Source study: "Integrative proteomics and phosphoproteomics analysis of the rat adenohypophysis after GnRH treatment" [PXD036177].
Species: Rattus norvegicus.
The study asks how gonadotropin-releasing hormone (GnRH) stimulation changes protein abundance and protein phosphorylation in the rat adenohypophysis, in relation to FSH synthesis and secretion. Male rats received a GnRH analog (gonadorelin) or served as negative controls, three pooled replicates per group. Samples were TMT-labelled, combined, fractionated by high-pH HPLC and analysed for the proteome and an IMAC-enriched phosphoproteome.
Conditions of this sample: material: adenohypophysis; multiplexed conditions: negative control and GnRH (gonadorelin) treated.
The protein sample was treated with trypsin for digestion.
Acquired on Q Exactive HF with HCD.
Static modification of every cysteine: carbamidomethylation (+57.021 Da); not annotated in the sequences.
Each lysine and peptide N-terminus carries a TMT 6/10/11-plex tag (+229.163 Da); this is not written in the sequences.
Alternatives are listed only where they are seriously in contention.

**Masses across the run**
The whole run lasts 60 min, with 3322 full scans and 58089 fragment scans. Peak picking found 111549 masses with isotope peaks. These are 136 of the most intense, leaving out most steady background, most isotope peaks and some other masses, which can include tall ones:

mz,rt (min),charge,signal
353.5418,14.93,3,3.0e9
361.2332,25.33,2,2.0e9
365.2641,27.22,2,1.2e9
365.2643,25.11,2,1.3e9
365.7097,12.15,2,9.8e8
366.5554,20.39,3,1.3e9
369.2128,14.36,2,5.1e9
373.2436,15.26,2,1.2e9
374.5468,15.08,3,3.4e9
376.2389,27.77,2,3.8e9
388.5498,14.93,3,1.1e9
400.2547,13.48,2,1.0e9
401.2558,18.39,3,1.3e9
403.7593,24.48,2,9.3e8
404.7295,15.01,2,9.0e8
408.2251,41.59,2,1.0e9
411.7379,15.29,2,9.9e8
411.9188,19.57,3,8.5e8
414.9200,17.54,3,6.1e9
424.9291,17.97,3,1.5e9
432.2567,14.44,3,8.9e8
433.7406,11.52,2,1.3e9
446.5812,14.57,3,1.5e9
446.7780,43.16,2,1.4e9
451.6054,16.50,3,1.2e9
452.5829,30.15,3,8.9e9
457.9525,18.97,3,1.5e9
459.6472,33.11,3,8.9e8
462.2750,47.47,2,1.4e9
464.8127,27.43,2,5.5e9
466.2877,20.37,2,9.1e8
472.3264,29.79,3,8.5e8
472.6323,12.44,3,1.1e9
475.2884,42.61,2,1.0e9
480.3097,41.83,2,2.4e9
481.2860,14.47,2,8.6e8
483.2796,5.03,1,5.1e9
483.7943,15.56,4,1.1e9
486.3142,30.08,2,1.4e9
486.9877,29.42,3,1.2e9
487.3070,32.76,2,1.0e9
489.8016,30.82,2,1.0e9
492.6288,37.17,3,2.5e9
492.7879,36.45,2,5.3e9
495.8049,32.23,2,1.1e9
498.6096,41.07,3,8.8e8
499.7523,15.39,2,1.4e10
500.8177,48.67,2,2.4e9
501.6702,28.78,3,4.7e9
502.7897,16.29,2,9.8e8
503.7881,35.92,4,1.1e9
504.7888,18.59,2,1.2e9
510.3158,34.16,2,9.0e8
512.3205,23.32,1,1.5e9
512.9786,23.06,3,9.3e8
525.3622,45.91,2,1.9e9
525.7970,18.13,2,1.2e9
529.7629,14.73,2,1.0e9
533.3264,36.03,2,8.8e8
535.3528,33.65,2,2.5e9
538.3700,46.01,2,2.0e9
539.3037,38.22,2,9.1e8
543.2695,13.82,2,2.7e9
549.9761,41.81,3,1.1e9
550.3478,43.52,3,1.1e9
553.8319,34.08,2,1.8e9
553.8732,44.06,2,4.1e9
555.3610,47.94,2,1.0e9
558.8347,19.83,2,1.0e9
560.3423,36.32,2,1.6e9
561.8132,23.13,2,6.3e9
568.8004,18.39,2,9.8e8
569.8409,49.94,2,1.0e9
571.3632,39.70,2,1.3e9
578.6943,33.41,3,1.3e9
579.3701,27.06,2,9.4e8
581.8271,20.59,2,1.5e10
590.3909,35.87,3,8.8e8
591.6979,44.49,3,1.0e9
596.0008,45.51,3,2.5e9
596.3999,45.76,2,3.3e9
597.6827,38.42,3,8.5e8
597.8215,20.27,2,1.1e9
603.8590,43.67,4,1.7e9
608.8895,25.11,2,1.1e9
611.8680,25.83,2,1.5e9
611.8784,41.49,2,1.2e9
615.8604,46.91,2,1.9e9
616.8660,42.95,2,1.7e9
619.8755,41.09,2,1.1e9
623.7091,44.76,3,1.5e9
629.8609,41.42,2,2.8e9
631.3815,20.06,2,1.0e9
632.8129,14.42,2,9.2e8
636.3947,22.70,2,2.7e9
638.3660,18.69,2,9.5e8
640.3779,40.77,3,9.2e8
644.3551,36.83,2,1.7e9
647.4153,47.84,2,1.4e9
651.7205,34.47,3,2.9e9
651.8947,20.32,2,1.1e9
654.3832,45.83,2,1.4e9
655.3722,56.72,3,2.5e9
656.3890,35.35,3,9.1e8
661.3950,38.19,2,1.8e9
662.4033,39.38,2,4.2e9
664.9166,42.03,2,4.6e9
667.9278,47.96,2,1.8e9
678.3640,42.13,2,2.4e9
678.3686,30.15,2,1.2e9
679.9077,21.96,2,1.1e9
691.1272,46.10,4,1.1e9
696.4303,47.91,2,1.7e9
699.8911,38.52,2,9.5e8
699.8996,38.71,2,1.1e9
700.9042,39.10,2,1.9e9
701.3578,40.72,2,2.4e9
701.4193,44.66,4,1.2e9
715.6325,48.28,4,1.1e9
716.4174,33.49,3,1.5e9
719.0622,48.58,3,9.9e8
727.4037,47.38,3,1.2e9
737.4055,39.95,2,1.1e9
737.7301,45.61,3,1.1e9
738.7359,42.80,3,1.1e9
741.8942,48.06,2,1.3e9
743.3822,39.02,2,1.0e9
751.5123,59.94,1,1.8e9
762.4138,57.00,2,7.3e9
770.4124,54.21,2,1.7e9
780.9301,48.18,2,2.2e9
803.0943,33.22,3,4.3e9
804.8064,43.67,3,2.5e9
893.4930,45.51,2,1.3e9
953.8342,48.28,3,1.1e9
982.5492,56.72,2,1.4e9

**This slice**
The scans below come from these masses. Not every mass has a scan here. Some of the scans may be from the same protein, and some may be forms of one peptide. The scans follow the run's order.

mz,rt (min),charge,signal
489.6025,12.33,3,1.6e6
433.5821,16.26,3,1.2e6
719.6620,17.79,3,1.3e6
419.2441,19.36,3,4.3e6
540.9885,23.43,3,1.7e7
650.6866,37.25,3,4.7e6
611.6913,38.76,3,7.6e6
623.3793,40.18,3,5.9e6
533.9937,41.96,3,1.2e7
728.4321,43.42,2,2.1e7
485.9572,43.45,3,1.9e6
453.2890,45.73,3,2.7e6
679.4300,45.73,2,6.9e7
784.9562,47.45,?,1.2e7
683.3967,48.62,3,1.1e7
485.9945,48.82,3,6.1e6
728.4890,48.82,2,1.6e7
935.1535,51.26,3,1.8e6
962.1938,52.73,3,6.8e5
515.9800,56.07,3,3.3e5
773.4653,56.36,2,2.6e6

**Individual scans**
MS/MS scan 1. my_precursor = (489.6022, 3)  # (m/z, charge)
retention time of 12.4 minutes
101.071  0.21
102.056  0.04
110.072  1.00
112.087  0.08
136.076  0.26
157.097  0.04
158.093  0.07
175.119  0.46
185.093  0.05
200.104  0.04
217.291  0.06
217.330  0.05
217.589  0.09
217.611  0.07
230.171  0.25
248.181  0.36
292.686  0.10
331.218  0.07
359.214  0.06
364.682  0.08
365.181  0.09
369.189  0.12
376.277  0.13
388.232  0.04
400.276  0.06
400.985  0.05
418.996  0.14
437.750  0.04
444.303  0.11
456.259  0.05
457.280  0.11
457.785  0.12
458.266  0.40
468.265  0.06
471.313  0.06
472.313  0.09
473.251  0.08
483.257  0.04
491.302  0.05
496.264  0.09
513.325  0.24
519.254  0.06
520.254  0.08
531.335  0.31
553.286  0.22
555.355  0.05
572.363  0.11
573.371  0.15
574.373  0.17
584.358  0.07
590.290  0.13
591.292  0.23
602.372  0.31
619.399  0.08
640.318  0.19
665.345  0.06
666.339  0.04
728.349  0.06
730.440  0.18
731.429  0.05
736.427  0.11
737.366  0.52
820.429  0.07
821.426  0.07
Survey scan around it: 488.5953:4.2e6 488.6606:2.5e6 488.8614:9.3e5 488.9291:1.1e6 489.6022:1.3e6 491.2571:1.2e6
Fragment ions:
175.119,y1 +R
496.264,y4 +PSH
553.286,y5 +G
640.318,y6 +S
737.366,y7 +P
369.189,y7(2+)
331.218,b1 +T
444.303,b2 +I
531.335,b3 +S
602.372,b4 +A
158.093,y1-NH3
513.325,b3-H2O
584.358,b4-H2O
574.373,a4
157.097,int. PS-CO
185.093,int. PS
200.104,int. AQ
101.071,Q immonium
110.072,H immonium
112.087,R-NH3 immonium
230.171,cleaved tag
Suggested sequence: TISAQPSGPSHR - confident, 99%
Protein: Phosphatidylinositol transfer protein, membrane-associated 2 (Pitpnm2, A0A8I6AUE0)

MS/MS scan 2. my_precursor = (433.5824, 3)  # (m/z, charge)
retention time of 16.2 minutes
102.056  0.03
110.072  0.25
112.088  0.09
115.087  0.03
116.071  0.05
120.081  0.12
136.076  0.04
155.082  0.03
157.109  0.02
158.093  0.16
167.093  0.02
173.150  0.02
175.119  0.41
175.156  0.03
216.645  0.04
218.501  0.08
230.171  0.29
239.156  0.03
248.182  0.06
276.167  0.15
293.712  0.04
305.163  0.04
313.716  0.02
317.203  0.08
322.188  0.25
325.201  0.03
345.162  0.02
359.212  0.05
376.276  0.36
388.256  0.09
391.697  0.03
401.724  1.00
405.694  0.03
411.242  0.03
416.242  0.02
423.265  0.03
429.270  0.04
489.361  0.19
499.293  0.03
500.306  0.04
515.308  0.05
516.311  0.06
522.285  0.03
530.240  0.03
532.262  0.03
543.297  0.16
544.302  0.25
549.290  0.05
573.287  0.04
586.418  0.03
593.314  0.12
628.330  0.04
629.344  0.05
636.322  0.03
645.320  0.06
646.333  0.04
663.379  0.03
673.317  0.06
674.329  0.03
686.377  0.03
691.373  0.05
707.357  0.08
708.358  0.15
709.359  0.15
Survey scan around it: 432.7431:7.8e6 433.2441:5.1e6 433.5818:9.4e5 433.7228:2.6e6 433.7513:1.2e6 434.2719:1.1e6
Fragment ions:
376.276,y1 +K
489.361,y2 +L
313.716,y3(2+) +H
359.212,b1 +E
673.317,b4 +PCG
405.694,b5(2+) +H
645.320,a4
102.056,E immonium
110.072,H immonium
230.171,cleaved tag
Suggested sequence: EPCGHLK - fairly confident, 90%
Protein: RING-type E3 ubiquitin transferase (Rc3h2, A6JET0)

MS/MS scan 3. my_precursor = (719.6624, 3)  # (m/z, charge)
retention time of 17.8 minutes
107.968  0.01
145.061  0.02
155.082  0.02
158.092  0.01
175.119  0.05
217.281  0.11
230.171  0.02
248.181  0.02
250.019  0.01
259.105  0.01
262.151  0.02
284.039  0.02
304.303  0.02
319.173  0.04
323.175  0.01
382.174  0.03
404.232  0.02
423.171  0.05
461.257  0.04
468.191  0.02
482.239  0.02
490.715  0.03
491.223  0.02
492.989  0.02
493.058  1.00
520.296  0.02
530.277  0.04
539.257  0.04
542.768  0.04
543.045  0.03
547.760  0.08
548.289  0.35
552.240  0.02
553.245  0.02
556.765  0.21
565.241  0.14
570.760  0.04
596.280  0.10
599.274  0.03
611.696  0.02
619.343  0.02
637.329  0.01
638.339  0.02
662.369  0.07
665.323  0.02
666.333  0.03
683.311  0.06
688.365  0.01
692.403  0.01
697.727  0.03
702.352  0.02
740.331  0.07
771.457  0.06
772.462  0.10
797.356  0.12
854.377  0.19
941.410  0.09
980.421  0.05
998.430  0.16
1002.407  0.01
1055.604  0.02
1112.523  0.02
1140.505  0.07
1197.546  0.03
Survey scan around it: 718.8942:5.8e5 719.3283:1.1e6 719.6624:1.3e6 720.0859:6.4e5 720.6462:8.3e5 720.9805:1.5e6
Fragment ions: no ion series assigned
Suggested sequence: unknown

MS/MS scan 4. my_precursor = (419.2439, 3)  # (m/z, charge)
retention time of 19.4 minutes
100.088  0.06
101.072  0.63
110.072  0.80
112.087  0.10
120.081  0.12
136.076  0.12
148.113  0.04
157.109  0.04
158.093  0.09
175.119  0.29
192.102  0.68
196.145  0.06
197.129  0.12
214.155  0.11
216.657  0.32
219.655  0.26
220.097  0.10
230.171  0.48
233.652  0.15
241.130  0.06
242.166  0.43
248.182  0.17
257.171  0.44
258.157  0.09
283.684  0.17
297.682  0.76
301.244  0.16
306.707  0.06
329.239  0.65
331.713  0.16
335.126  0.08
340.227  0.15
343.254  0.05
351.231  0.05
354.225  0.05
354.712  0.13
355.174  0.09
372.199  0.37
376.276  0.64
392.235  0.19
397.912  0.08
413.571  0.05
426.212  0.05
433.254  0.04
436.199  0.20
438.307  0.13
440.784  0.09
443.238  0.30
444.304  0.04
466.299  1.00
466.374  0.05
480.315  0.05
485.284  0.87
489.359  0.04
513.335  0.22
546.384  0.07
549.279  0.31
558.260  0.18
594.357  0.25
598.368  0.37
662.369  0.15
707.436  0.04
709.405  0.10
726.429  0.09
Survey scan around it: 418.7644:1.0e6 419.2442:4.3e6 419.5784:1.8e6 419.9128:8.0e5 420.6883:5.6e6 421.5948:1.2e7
Fragment ions:
175.119,y1 +R
436.199,y3 +NM(ox)
549.279,y4 +L
662.369,y5 +I
329.239,b1 +V
466.299,b2 +H
233.652,b2(2+)
594.357,b3 +Q
297.682,b3(2+)
707.436,b4 +I
354.225,b4(2+)
157.109,y1-H2O
158.093,y1-NH3
258.157,y2-CH4SO
372.199,y3-CH4SO
485.284,y4-CH4SO
598.368,y5-CH4SO
726.429,y6-CH4SO
301.244,a1
438.307,a2
397.912,parent-CH4SO(3+)
413.571,parent-NH3(3+)
101.072,Q immonium
110.072,H immonium
112.087,R-NH3 immonium
230.171,cleaved tag
Suggested sequence: VHQILNM(ox)R - confident, 99%
Protein: Beta-catenin-like protein 1 (Ctnnbl1, Q4V8K2)

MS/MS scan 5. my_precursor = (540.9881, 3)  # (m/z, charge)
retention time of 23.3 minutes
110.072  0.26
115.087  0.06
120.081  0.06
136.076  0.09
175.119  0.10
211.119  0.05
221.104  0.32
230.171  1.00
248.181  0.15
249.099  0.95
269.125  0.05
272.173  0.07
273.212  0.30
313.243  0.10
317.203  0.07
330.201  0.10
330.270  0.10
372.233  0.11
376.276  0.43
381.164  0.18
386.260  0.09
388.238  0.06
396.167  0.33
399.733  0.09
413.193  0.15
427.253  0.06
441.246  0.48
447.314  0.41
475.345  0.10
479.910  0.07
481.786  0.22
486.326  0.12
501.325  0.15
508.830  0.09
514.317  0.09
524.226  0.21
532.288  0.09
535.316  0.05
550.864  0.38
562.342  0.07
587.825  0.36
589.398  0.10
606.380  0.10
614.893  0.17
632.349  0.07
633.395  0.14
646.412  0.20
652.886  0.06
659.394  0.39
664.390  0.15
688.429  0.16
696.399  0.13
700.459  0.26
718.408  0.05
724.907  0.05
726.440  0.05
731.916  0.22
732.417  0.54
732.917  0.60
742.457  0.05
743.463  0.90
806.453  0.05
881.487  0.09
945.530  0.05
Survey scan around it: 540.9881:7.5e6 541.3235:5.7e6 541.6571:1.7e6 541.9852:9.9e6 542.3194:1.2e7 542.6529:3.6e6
Fragment ions:
376.276,y1 +K
447.314,y2 +A
562.342,y3 +D
659.394,y4 +P
330.201,y4(2+)
652.886,y10(2+)
317.203,b1 +S
388.238,b2 +A
501.325,b3 +I
664.390,b4 +Y
481.786,b7(2+) +AAR
587.825,b9(2+) +PD
945.530,b7-NH3
535.316,parent-NH3(3+)
136.076,Y immonium
230.171,cleaved tag
Suggested sequence: SAIYAARPDAK - confident, 99%
Protein: Alpha-adducin (Add1, Q63028)

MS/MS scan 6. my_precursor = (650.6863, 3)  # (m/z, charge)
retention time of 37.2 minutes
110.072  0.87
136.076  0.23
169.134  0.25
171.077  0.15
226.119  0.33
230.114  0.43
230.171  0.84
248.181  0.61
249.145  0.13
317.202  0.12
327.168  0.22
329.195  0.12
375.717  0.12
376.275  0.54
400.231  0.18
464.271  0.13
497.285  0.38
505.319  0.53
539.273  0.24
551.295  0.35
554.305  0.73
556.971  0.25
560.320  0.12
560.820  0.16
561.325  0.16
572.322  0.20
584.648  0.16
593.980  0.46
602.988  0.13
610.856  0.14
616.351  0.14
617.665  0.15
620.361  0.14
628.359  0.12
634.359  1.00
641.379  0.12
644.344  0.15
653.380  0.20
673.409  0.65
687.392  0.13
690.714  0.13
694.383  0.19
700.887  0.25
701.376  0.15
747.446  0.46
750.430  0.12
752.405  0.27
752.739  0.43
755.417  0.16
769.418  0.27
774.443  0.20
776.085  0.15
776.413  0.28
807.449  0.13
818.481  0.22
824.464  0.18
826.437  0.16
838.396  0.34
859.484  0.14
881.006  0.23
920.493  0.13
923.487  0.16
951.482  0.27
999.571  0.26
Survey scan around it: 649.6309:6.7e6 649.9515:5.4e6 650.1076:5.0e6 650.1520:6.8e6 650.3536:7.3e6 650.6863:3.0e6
Fragment ions:
376.275,y1 +K
505.319,y2 +E
673.409,y4 +PA
999.571,y7 +PQT
838.396,b6
951.482,b7 +I
923.487,a7
230.171,cleaved tag
Suggested sequence: FAADM(ox)GIPQTPAEK - fairly confident, 90%
Protein: Isoaspartyl peptidase/L-asparaginase (Asrgl1, Q8VI04)

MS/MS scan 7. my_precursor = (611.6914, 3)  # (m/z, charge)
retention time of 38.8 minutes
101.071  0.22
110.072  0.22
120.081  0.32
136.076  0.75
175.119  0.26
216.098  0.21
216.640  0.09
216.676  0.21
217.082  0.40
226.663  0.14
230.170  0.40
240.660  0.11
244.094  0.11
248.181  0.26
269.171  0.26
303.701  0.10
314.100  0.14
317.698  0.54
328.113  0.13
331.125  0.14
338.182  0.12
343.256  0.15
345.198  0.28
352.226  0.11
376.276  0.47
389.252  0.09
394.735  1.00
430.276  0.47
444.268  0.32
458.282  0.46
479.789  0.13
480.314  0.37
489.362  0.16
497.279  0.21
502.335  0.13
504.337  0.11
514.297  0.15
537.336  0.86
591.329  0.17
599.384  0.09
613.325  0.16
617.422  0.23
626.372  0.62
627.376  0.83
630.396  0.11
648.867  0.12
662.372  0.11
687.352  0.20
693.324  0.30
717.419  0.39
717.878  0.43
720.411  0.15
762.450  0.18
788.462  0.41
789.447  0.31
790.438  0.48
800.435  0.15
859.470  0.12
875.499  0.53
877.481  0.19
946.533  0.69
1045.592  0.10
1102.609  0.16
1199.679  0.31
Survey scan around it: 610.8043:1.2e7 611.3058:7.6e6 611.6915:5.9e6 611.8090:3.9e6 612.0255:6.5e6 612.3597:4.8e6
Fragment ions:
175.119,y1 +R
389.252,y3 +LT
502.335,y4 +L
630.396,y5 +Q
717.419,y6 +S
875.499,y8 +SA
946.533,y9 +A
1199.679,y12 +PGV
648.867,y13(2+) +P
343.256,b1 +L
480.314,b2 +H
240.660,b2(2+)
537.336,b3 +G
269.171,b3(2+)
317.698,b4(2+) +P
788.462,b6 +PG
394.735,b6(2+)
444.268,b7(2+) +V
479.789,b8(2+) +A
1045.592,b9 +S
514.297,b9-H2O(2+)
216.098,int. SQ
101.071,Q immonium
110.072,H immonium
230.170,cleaved tag
Suggested sequence: LHGPPGVASASQLLTR - confident, 99%
Protein: Similar to RIKEN cDNA 1110055N21 (Predicted) (Ints5, A6HZX2)

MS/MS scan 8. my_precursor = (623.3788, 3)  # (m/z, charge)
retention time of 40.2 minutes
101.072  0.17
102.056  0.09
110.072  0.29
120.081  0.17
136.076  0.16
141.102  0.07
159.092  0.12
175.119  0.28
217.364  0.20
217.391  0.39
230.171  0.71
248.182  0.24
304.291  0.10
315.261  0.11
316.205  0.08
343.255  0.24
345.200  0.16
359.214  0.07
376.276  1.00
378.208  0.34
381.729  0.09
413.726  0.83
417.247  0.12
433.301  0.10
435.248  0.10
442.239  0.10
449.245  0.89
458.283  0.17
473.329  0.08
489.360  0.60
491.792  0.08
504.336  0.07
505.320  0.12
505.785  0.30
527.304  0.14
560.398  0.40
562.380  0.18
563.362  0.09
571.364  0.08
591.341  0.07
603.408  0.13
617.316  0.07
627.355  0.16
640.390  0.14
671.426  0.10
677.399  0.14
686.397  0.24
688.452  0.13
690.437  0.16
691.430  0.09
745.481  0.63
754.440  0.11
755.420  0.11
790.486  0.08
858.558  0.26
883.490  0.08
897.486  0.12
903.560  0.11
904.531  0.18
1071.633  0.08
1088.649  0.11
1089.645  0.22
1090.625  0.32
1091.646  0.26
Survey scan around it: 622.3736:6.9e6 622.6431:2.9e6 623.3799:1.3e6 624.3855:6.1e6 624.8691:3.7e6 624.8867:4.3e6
Fragment ions:
376.276,y1 +K
489.360,y2 +L
560.398,y3 +A
688.452,y4 +Q
745.481,y5 +G
858.558,y6 +L
343.255,b1 +L
627.355,b3 +M(ox)H
755.420,b4 +Q
378.208,b4(2+)
413.726,b5(2+) +A
897.486,b6 +A
449.245,b6(2+)
505.785,b7(2+) +L
671.426,y4-NH3
315.261,a1
101.072,Q immonium
110.072,H immonium
230.171,cleaved tag
Suggested sequence: LM(ox)HQAALLGQALK - confident, 99%
Protein: Thioredoxin reductase 1, cytoplasmic (Txnrd1, O89049)

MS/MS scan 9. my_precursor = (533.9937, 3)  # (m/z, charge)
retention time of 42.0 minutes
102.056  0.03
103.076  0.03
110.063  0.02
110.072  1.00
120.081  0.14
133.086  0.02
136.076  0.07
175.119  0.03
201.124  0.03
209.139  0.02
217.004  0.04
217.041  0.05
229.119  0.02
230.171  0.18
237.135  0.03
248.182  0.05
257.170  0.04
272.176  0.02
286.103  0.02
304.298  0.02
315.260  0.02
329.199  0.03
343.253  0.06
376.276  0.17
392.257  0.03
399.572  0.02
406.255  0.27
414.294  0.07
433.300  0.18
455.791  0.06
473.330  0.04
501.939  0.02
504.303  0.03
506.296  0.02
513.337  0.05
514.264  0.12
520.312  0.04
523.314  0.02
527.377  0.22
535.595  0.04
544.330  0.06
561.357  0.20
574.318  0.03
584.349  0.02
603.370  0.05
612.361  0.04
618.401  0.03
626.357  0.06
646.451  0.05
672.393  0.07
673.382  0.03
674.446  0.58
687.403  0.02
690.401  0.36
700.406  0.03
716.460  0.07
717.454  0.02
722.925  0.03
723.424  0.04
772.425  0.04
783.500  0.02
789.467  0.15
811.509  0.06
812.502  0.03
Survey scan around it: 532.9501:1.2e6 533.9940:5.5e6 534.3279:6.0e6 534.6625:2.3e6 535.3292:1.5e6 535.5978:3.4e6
Fragment ions:
376.276,y1 +K
433.300,y2 +G
561.357,y3 +Q
690.401,y4 +E
789.467,y5 +V
343.253,b1 +L
414.294,b2 +A
527.377,b3 +L
674.446,b4 +F
811.509,b5 +H
406.255,b5(2+)
455.791,b6(2+) +V
520.312,b7(2+) +E
584.349,b8(2+) +Q
544.330,y3-NH3
672.393,y4-H2O
673.382,y4-NH3
315.260,a1
646.451,a4
201.124,int. VE-CO
209.139,int. HV-CO
229.119,int. VE
237.135,int. HV
102.056,E immonium
110.072,H immonium
120.081,F immonium
230.171,cleaved tag
Suggested sequence: LALFHVEQGK - confident, 99%
Protein: Isoaspartyl peptidase/L-asparaginase (Asrgl1, Q8VI04)

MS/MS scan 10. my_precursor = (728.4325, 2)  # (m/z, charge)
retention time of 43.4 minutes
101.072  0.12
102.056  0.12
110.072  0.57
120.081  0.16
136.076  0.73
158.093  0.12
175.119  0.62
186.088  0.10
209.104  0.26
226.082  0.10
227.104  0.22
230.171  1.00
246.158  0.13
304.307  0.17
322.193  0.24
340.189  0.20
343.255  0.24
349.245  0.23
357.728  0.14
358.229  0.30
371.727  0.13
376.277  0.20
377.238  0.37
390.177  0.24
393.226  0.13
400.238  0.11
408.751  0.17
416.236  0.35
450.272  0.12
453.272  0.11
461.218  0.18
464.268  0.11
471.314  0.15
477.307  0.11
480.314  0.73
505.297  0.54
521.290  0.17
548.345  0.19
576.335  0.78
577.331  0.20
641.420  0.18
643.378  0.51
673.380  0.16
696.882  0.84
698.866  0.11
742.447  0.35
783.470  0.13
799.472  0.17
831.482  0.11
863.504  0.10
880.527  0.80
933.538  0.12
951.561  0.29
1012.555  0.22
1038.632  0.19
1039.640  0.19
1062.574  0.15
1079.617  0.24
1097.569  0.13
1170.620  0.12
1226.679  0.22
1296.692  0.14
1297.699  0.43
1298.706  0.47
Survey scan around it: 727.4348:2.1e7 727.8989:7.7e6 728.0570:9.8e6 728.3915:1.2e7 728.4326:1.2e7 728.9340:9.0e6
Fragment ions:
175.119,y1 +R
783.470,y7
880.527,y8 +P
951.561,y9 +A
1079.617,y10 +Q
377.238,b1 +F
505.297,b2 +Q
576.335,b3 +A
673.380,b4 +P
158.093,y1-NH3
863.504,y8-NH3
933.538,y9-H2O
349.245,a1
477.307,a2
548.345,a3
101.072,Q immonium
120.081,F immonium
230.171,cleaved tag
Suggested sequence: FQAPPPSTLLR - confident, 99%
Protein: Similar to RIKEN cDNA 1110055N21 (Predicted) (Ints5, A6HZX2)

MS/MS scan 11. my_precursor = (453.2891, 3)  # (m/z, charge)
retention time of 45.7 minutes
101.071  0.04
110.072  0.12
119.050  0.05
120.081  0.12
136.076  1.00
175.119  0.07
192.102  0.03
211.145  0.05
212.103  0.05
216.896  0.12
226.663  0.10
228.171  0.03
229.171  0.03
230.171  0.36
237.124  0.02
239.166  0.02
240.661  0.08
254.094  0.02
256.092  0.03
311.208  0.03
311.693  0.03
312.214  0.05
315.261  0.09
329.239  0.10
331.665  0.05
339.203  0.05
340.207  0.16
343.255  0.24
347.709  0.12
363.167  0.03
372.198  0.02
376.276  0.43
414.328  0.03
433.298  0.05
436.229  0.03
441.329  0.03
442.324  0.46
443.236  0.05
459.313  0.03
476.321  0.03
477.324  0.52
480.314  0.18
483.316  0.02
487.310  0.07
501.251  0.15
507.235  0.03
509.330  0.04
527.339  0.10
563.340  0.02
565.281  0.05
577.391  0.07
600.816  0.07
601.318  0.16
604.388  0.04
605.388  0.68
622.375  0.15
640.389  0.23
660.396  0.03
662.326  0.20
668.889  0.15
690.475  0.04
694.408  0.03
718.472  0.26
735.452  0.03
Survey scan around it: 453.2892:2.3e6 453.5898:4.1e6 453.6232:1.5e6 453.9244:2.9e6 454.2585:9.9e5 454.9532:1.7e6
Fragment ions:
376.276,y1 +K
477.324,y2 +T
239.166,y2(2+)
640.389,y3 +Y
343.255,b1 +I
442.324,b2 +V
605.388,b3 +Y
718.472,b4 +L
459.313,y2-H2O
622.375,y3-H2O
311.693,y3-H2O(2+)
315.261,a1
414.328,a2
577.391,a3
690.475,a4
136.076,Y immonium
230.171,cleaved tag
Suggested sequence: IVYLYTK - confident, 99%
Protein: Large ribosomal subunit protein eL34 (Rpl34, A6HVR9)

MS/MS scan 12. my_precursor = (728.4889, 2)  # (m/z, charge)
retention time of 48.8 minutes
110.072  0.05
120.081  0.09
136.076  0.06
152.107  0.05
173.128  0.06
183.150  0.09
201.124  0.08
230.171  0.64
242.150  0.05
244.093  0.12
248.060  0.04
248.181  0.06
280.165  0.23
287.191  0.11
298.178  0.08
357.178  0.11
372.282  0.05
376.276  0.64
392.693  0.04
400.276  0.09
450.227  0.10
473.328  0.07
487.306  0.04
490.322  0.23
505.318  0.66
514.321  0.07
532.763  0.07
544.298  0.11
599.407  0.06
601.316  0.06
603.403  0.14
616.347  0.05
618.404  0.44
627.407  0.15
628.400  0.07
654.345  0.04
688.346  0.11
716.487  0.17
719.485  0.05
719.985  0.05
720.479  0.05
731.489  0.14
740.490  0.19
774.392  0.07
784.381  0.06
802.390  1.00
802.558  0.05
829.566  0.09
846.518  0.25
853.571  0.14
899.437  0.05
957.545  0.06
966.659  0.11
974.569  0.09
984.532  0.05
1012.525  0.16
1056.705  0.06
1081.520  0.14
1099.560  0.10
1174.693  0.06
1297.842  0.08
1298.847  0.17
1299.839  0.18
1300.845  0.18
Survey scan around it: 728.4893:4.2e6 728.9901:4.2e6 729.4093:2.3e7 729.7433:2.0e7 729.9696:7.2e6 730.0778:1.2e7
Fragment ions:
376.276,y1 +K
490.322,y2 +N
603.403,y3 +I
716.487,y4 +L
829.566,y5 +I
1056.705,y8 +GGL
287.191,b1 +G
400.276,b2 +L
514.321,b4 +GG
627.407,b5 +L
740.490,b6 +I
853.571,b7 +L
966.659,b8 +I
372.282,a2
599.407,a5
719.485,parent-H2O(2+)
719.985,parent-NH3(2+)
230.171,cleaved tag
Suggested sequence: GLGGLILINK - confident, 99%
Protein: Isoaspartyl peptidase/L-asparaginase (Asrgl1, Q8VI04)
Apparently also in the isolation window: AQDGSNPLSLQDLIEK [z=3] - y2 505.318, b3 544.298, b4 601.316, y3 618.404, b5 688.346, y4 731.489, b6 802.390, y5 846.518, y6 974.569, b8 1012.525, b9 1099.560, y8 1174.693

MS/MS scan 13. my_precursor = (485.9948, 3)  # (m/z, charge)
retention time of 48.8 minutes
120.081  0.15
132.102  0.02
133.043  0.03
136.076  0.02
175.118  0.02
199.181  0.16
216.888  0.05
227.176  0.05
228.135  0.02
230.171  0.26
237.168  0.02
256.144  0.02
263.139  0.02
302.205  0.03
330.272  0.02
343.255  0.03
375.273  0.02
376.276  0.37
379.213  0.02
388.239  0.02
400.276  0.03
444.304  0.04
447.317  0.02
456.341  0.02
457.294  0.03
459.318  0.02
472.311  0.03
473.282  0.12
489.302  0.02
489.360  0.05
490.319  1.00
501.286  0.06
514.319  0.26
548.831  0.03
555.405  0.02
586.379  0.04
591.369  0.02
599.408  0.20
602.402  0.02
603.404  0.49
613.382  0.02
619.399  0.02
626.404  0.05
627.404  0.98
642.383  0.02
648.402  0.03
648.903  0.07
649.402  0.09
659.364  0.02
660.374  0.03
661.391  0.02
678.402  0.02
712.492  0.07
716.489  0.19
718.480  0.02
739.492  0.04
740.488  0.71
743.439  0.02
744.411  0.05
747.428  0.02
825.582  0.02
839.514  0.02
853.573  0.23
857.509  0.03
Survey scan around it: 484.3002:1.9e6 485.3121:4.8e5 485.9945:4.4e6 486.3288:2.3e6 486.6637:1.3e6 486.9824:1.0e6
The same neutral mass as scan 12, in a different charge state and at about the same time. Recurring here: that scan's b4, b5, b6, b7, y1, y2, y3 and y4.
Fragment ions:
376.276,y1 +K
490.319,y2 +N
603.404,y3 +I
302.205,y3(2+)
716.489,y4 +L
400.276,b2 +GL
457.294,b3 +G
514.319,b4 +G
627.404,b5 +L
740.488,b6 +I
853.573,b7 +L
472.311,y2-H2O
586.379,y3-NH3
599.408,a5
712.492,a6
825.582,a7
199.181,int. LI-CO
227.176,int. LI
228.135,int. IN
230.171,cleaved tag
Suggested sequence: GLGGLILINK - confident, 99%
Protein: Isoaspartyl peptidase/L-asparaginase (Asrgl1, Q8VI04)

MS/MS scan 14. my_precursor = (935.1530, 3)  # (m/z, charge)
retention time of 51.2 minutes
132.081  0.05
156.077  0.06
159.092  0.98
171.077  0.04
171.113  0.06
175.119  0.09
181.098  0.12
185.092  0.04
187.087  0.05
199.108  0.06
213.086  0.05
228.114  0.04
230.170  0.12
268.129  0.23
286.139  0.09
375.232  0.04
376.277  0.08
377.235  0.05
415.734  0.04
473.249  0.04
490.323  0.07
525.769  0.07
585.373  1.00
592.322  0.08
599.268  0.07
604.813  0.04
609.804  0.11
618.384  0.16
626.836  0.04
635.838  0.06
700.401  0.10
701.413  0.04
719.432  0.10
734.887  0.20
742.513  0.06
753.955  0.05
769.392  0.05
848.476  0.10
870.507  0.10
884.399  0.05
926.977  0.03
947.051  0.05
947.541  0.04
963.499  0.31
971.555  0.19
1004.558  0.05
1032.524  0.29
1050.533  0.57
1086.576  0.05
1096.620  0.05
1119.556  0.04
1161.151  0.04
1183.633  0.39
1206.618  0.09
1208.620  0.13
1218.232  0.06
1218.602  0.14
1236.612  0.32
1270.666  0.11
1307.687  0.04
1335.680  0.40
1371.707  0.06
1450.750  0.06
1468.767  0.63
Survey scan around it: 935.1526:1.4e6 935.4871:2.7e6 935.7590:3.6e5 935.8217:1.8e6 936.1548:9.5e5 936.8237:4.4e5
Fragment ions:
175.119,y1 +R
375.232,y3 +TV
585.373,y5 +PL
700.401,y6 +D
870.507,y8 +GL
971.555,y9 +T
1086.576,y10 +D
1183.633,y11 +P
592.322,y11(2+)
1270.666,y12 +S
635.838,y12(2+)
1371.707,y13 +T
1468.767,y14 +P
734.887,y14(2+)
377.235,b1 +F
490.323,b2 +L
618.384,b3 +Q
719.432,b4 +T
848.476,b5 +E
963.499,b6 +D
1050.533,b7 +S
1236.612,b8 +W
1335.680,b9 +V
626.836,y12-H2O(2+)
1450.750,y14-H2O
701.413,b4-H2O
1032.524,b7-H2O
1218.602,b8-H2O
1208.620,a8
1307.687,a9
171.113,int. GL
181.098,int. PT-H2O
185.092,int. SP
199.108,int. PT
213.086,int. PD
268.129,int. PTS-H2O
286.139,int. PTS
599.268,int. PTSPDT
159.092,W immonium
230.170,cleaved tag
Suggested sequence: FLQTEDSWVPTSPDTGLDPLTVR - confident, 99%
Protein: Ribonuclease P protein subunit p25-like protein (Rpp25l, A6IIW5)

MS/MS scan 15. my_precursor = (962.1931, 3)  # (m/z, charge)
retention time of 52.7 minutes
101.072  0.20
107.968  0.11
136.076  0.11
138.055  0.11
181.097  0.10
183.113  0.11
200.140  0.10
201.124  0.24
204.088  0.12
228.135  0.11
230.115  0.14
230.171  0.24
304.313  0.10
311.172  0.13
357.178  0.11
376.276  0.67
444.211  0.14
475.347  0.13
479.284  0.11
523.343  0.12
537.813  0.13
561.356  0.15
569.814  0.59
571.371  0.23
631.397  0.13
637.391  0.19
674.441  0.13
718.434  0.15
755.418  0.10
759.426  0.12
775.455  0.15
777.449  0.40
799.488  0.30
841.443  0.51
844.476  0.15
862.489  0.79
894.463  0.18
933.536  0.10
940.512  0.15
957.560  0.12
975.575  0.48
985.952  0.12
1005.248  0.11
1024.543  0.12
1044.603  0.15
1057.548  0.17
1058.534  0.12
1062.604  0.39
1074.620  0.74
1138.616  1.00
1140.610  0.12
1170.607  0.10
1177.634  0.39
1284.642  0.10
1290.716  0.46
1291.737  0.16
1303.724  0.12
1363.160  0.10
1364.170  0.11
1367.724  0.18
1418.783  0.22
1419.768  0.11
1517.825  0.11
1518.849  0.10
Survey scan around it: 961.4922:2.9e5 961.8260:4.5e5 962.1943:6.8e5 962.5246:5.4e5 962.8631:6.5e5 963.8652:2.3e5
Fragment ions:
376.276,y1 +K
523.343,y2 +F
637.391,y3 +N
841.443,y5 +GM(ox)
940.512,y6 +V
1138.616,y8 +PT
569.814,y8(2+)
1367.724,y10 +TQ
571.371,b3 +LLD
718.434,b4 +F
775.455,b5 +G
862.489,b6 +S
975.575,b7 +L
1062.604,b8 +S
1177.634,b9 +N(deam)
1290.716,b10 +L
1418.783,b11 +Q
1517.825,b12 +V
777.449,y5-CH4SO
1024.543,y7-NH3
1074.620,y8-CH4SO
537.813,y8-CH4SO(2+)
1303.724,y10-CH4SO
844.476,b6-H2O
957.560,b7-H2O
1044.603,b8-H2O
183.113,int. SL-H2O
200.140,int. QV-CO
201.124,int. SL
228.135,int. QV
230.115,int. TQ
357.178,int. N(deam)LQ
444.211,int. SN(deam)LQ
101.072,Q immonium
230.171,cleaved tag
Suggested sequence: LLDFGSLSN(deam)LQVTQPTVGM(ox)NFK - confident, 99%
Protein: Small ribosomal subunit protein eS17 (Rps17, P04644)

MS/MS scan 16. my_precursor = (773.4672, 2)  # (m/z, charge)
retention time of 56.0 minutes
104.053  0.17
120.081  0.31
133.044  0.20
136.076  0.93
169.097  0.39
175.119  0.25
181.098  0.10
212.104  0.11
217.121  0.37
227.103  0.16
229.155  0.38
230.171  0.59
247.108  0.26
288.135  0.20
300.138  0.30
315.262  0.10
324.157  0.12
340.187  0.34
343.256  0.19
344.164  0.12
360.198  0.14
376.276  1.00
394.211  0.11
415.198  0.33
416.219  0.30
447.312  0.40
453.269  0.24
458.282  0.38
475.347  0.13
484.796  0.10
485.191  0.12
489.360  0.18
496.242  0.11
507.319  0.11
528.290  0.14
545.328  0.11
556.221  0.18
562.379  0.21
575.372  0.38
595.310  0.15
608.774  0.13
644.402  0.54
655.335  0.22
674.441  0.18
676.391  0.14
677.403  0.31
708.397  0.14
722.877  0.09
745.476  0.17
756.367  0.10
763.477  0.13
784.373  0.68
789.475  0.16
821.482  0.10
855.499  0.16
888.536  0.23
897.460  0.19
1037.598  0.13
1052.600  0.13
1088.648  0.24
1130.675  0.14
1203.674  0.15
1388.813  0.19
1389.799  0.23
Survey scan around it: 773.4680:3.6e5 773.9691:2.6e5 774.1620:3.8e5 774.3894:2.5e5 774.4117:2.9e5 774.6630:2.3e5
Fragment ions:
175.119,y1 +R
1088.648,y9
1203.674,y10 +D
343.256,b1 +L
458.282,b2 +D
676.391,b4 +AF
789.475,b5 +L
888.536,b6 +V
1130.675,b8 +LE
315.262,a1
120.081,F immonium
230.171,cleaved tag
Suggested sequence: LDAFLVLEQLR - fairly confident, 90%
Protein: Myosin-10 (Myh11, A0A8I6A8G7)
Apparently also in the isolation window: LMAVPNLSMLETIDSVK [z=3] - y1 376.276, y2 475.347, y3 562.379, b4 644.402, y4 677.403, b6 855.499

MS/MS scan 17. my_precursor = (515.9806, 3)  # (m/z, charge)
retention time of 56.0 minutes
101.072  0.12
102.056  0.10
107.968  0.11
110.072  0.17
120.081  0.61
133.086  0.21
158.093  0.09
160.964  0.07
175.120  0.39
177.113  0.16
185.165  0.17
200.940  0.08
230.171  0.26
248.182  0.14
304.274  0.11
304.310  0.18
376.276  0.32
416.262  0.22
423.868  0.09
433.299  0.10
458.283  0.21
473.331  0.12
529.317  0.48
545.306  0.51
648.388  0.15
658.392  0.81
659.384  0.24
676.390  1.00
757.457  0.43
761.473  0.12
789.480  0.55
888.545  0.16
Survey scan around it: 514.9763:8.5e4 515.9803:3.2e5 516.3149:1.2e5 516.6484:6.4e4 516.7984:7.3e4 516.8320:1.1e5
The same neutral mass as scan 16, in a different charge state and at about the same time. Shared peaks include that scan's b2, b4, b5, b6 and y1.
Fragment ions:
175.120,y1 +R
416.262,y3 +QL
545.306,y4 +E
658.392,y5 +L
757.457,y6 +V
458.283,b2 +LD
529.317,b3 +A
676.390,b4 +F
789.480,b5 +L
888.545,b6 +V
158.093,y1-NH3
101.072,Q immonium
102.056,E immonium
120.081,F immonium
230.171,cleaved tag
Suggested sequence: LDAFLVLEQLR - confident, 99%
Protein: Myosin-10 (Myh11, A0A8I6A8G7)

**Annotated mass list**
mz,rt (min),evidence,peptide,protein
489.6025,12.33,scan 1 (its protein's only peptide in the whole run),TISAQPSGPSHR,Pitpnm2 (rests on one peptide)
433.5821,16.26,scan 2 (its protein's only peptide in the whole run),EPCGHLK,Rc3h2 (rests on one peptide)
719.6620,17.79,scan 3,unlabelled,-
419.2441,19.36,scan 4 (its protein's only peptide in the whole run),VHQILNM(ox)R,Ctnnbl1 (rests on one peptide)
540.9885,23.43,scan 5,SAIYAARPDAK,Add1
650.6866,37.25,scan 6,FAADM(ox)GIPQTPAEK,Asrgl1
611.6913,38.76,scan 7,LHGPPGVASASQLLTR,Ints5
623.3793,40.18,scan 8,LM(ox)HQAALLGQALK,Txnrd1
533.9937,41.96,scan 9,LALFHVEQGK,Asrgl1
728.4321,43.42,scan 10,FQAPPPSTLLR,Ints5
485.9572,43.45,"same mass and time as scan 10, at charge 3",FQAPPPSTLLR,Ints5
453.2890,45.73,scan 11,IVYLYTK,Rpl34
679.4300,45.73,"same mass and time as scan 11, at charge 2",IVYLYTK,Rpl34
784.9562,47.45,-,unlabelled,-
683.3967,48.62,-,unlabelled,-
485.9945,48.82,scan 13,GLGGLILINK,Asrgl1
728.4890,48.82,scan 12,GLGGLILINK,Asrgl1
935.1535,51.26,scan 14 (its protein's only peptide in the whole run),FLQTEDSWVPTSPDTGLDPLTVR,Rpp25l (rests on one peptide)
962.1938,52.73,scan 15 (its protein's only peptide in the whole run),LLDFGSLSN(deam)LQVTQPTVGM(ox)NFK,Rps17 (rests on one peptide)
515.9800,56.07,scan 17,LDAFLVLEQLR,Myh11
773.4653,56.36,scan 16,LDAFLVLEQLR,Myh11

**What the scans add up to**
- Scans 6, 9, 12 and 13: 3 peptides of Isoaspartyl peptidase/L-asparaginase (Asrgl1, Q8VI04). These scans cover residues 148-161, 256-265 and 284-293 of its 333 residues.
- Scans 7 and 10: 2 peptides of Similar to RIKEN cDNA 1110055N21 (Predicted) (Ints5, A6HZX2). These scans cover residues 661-676 and 1006-1016 of its 1019 residues.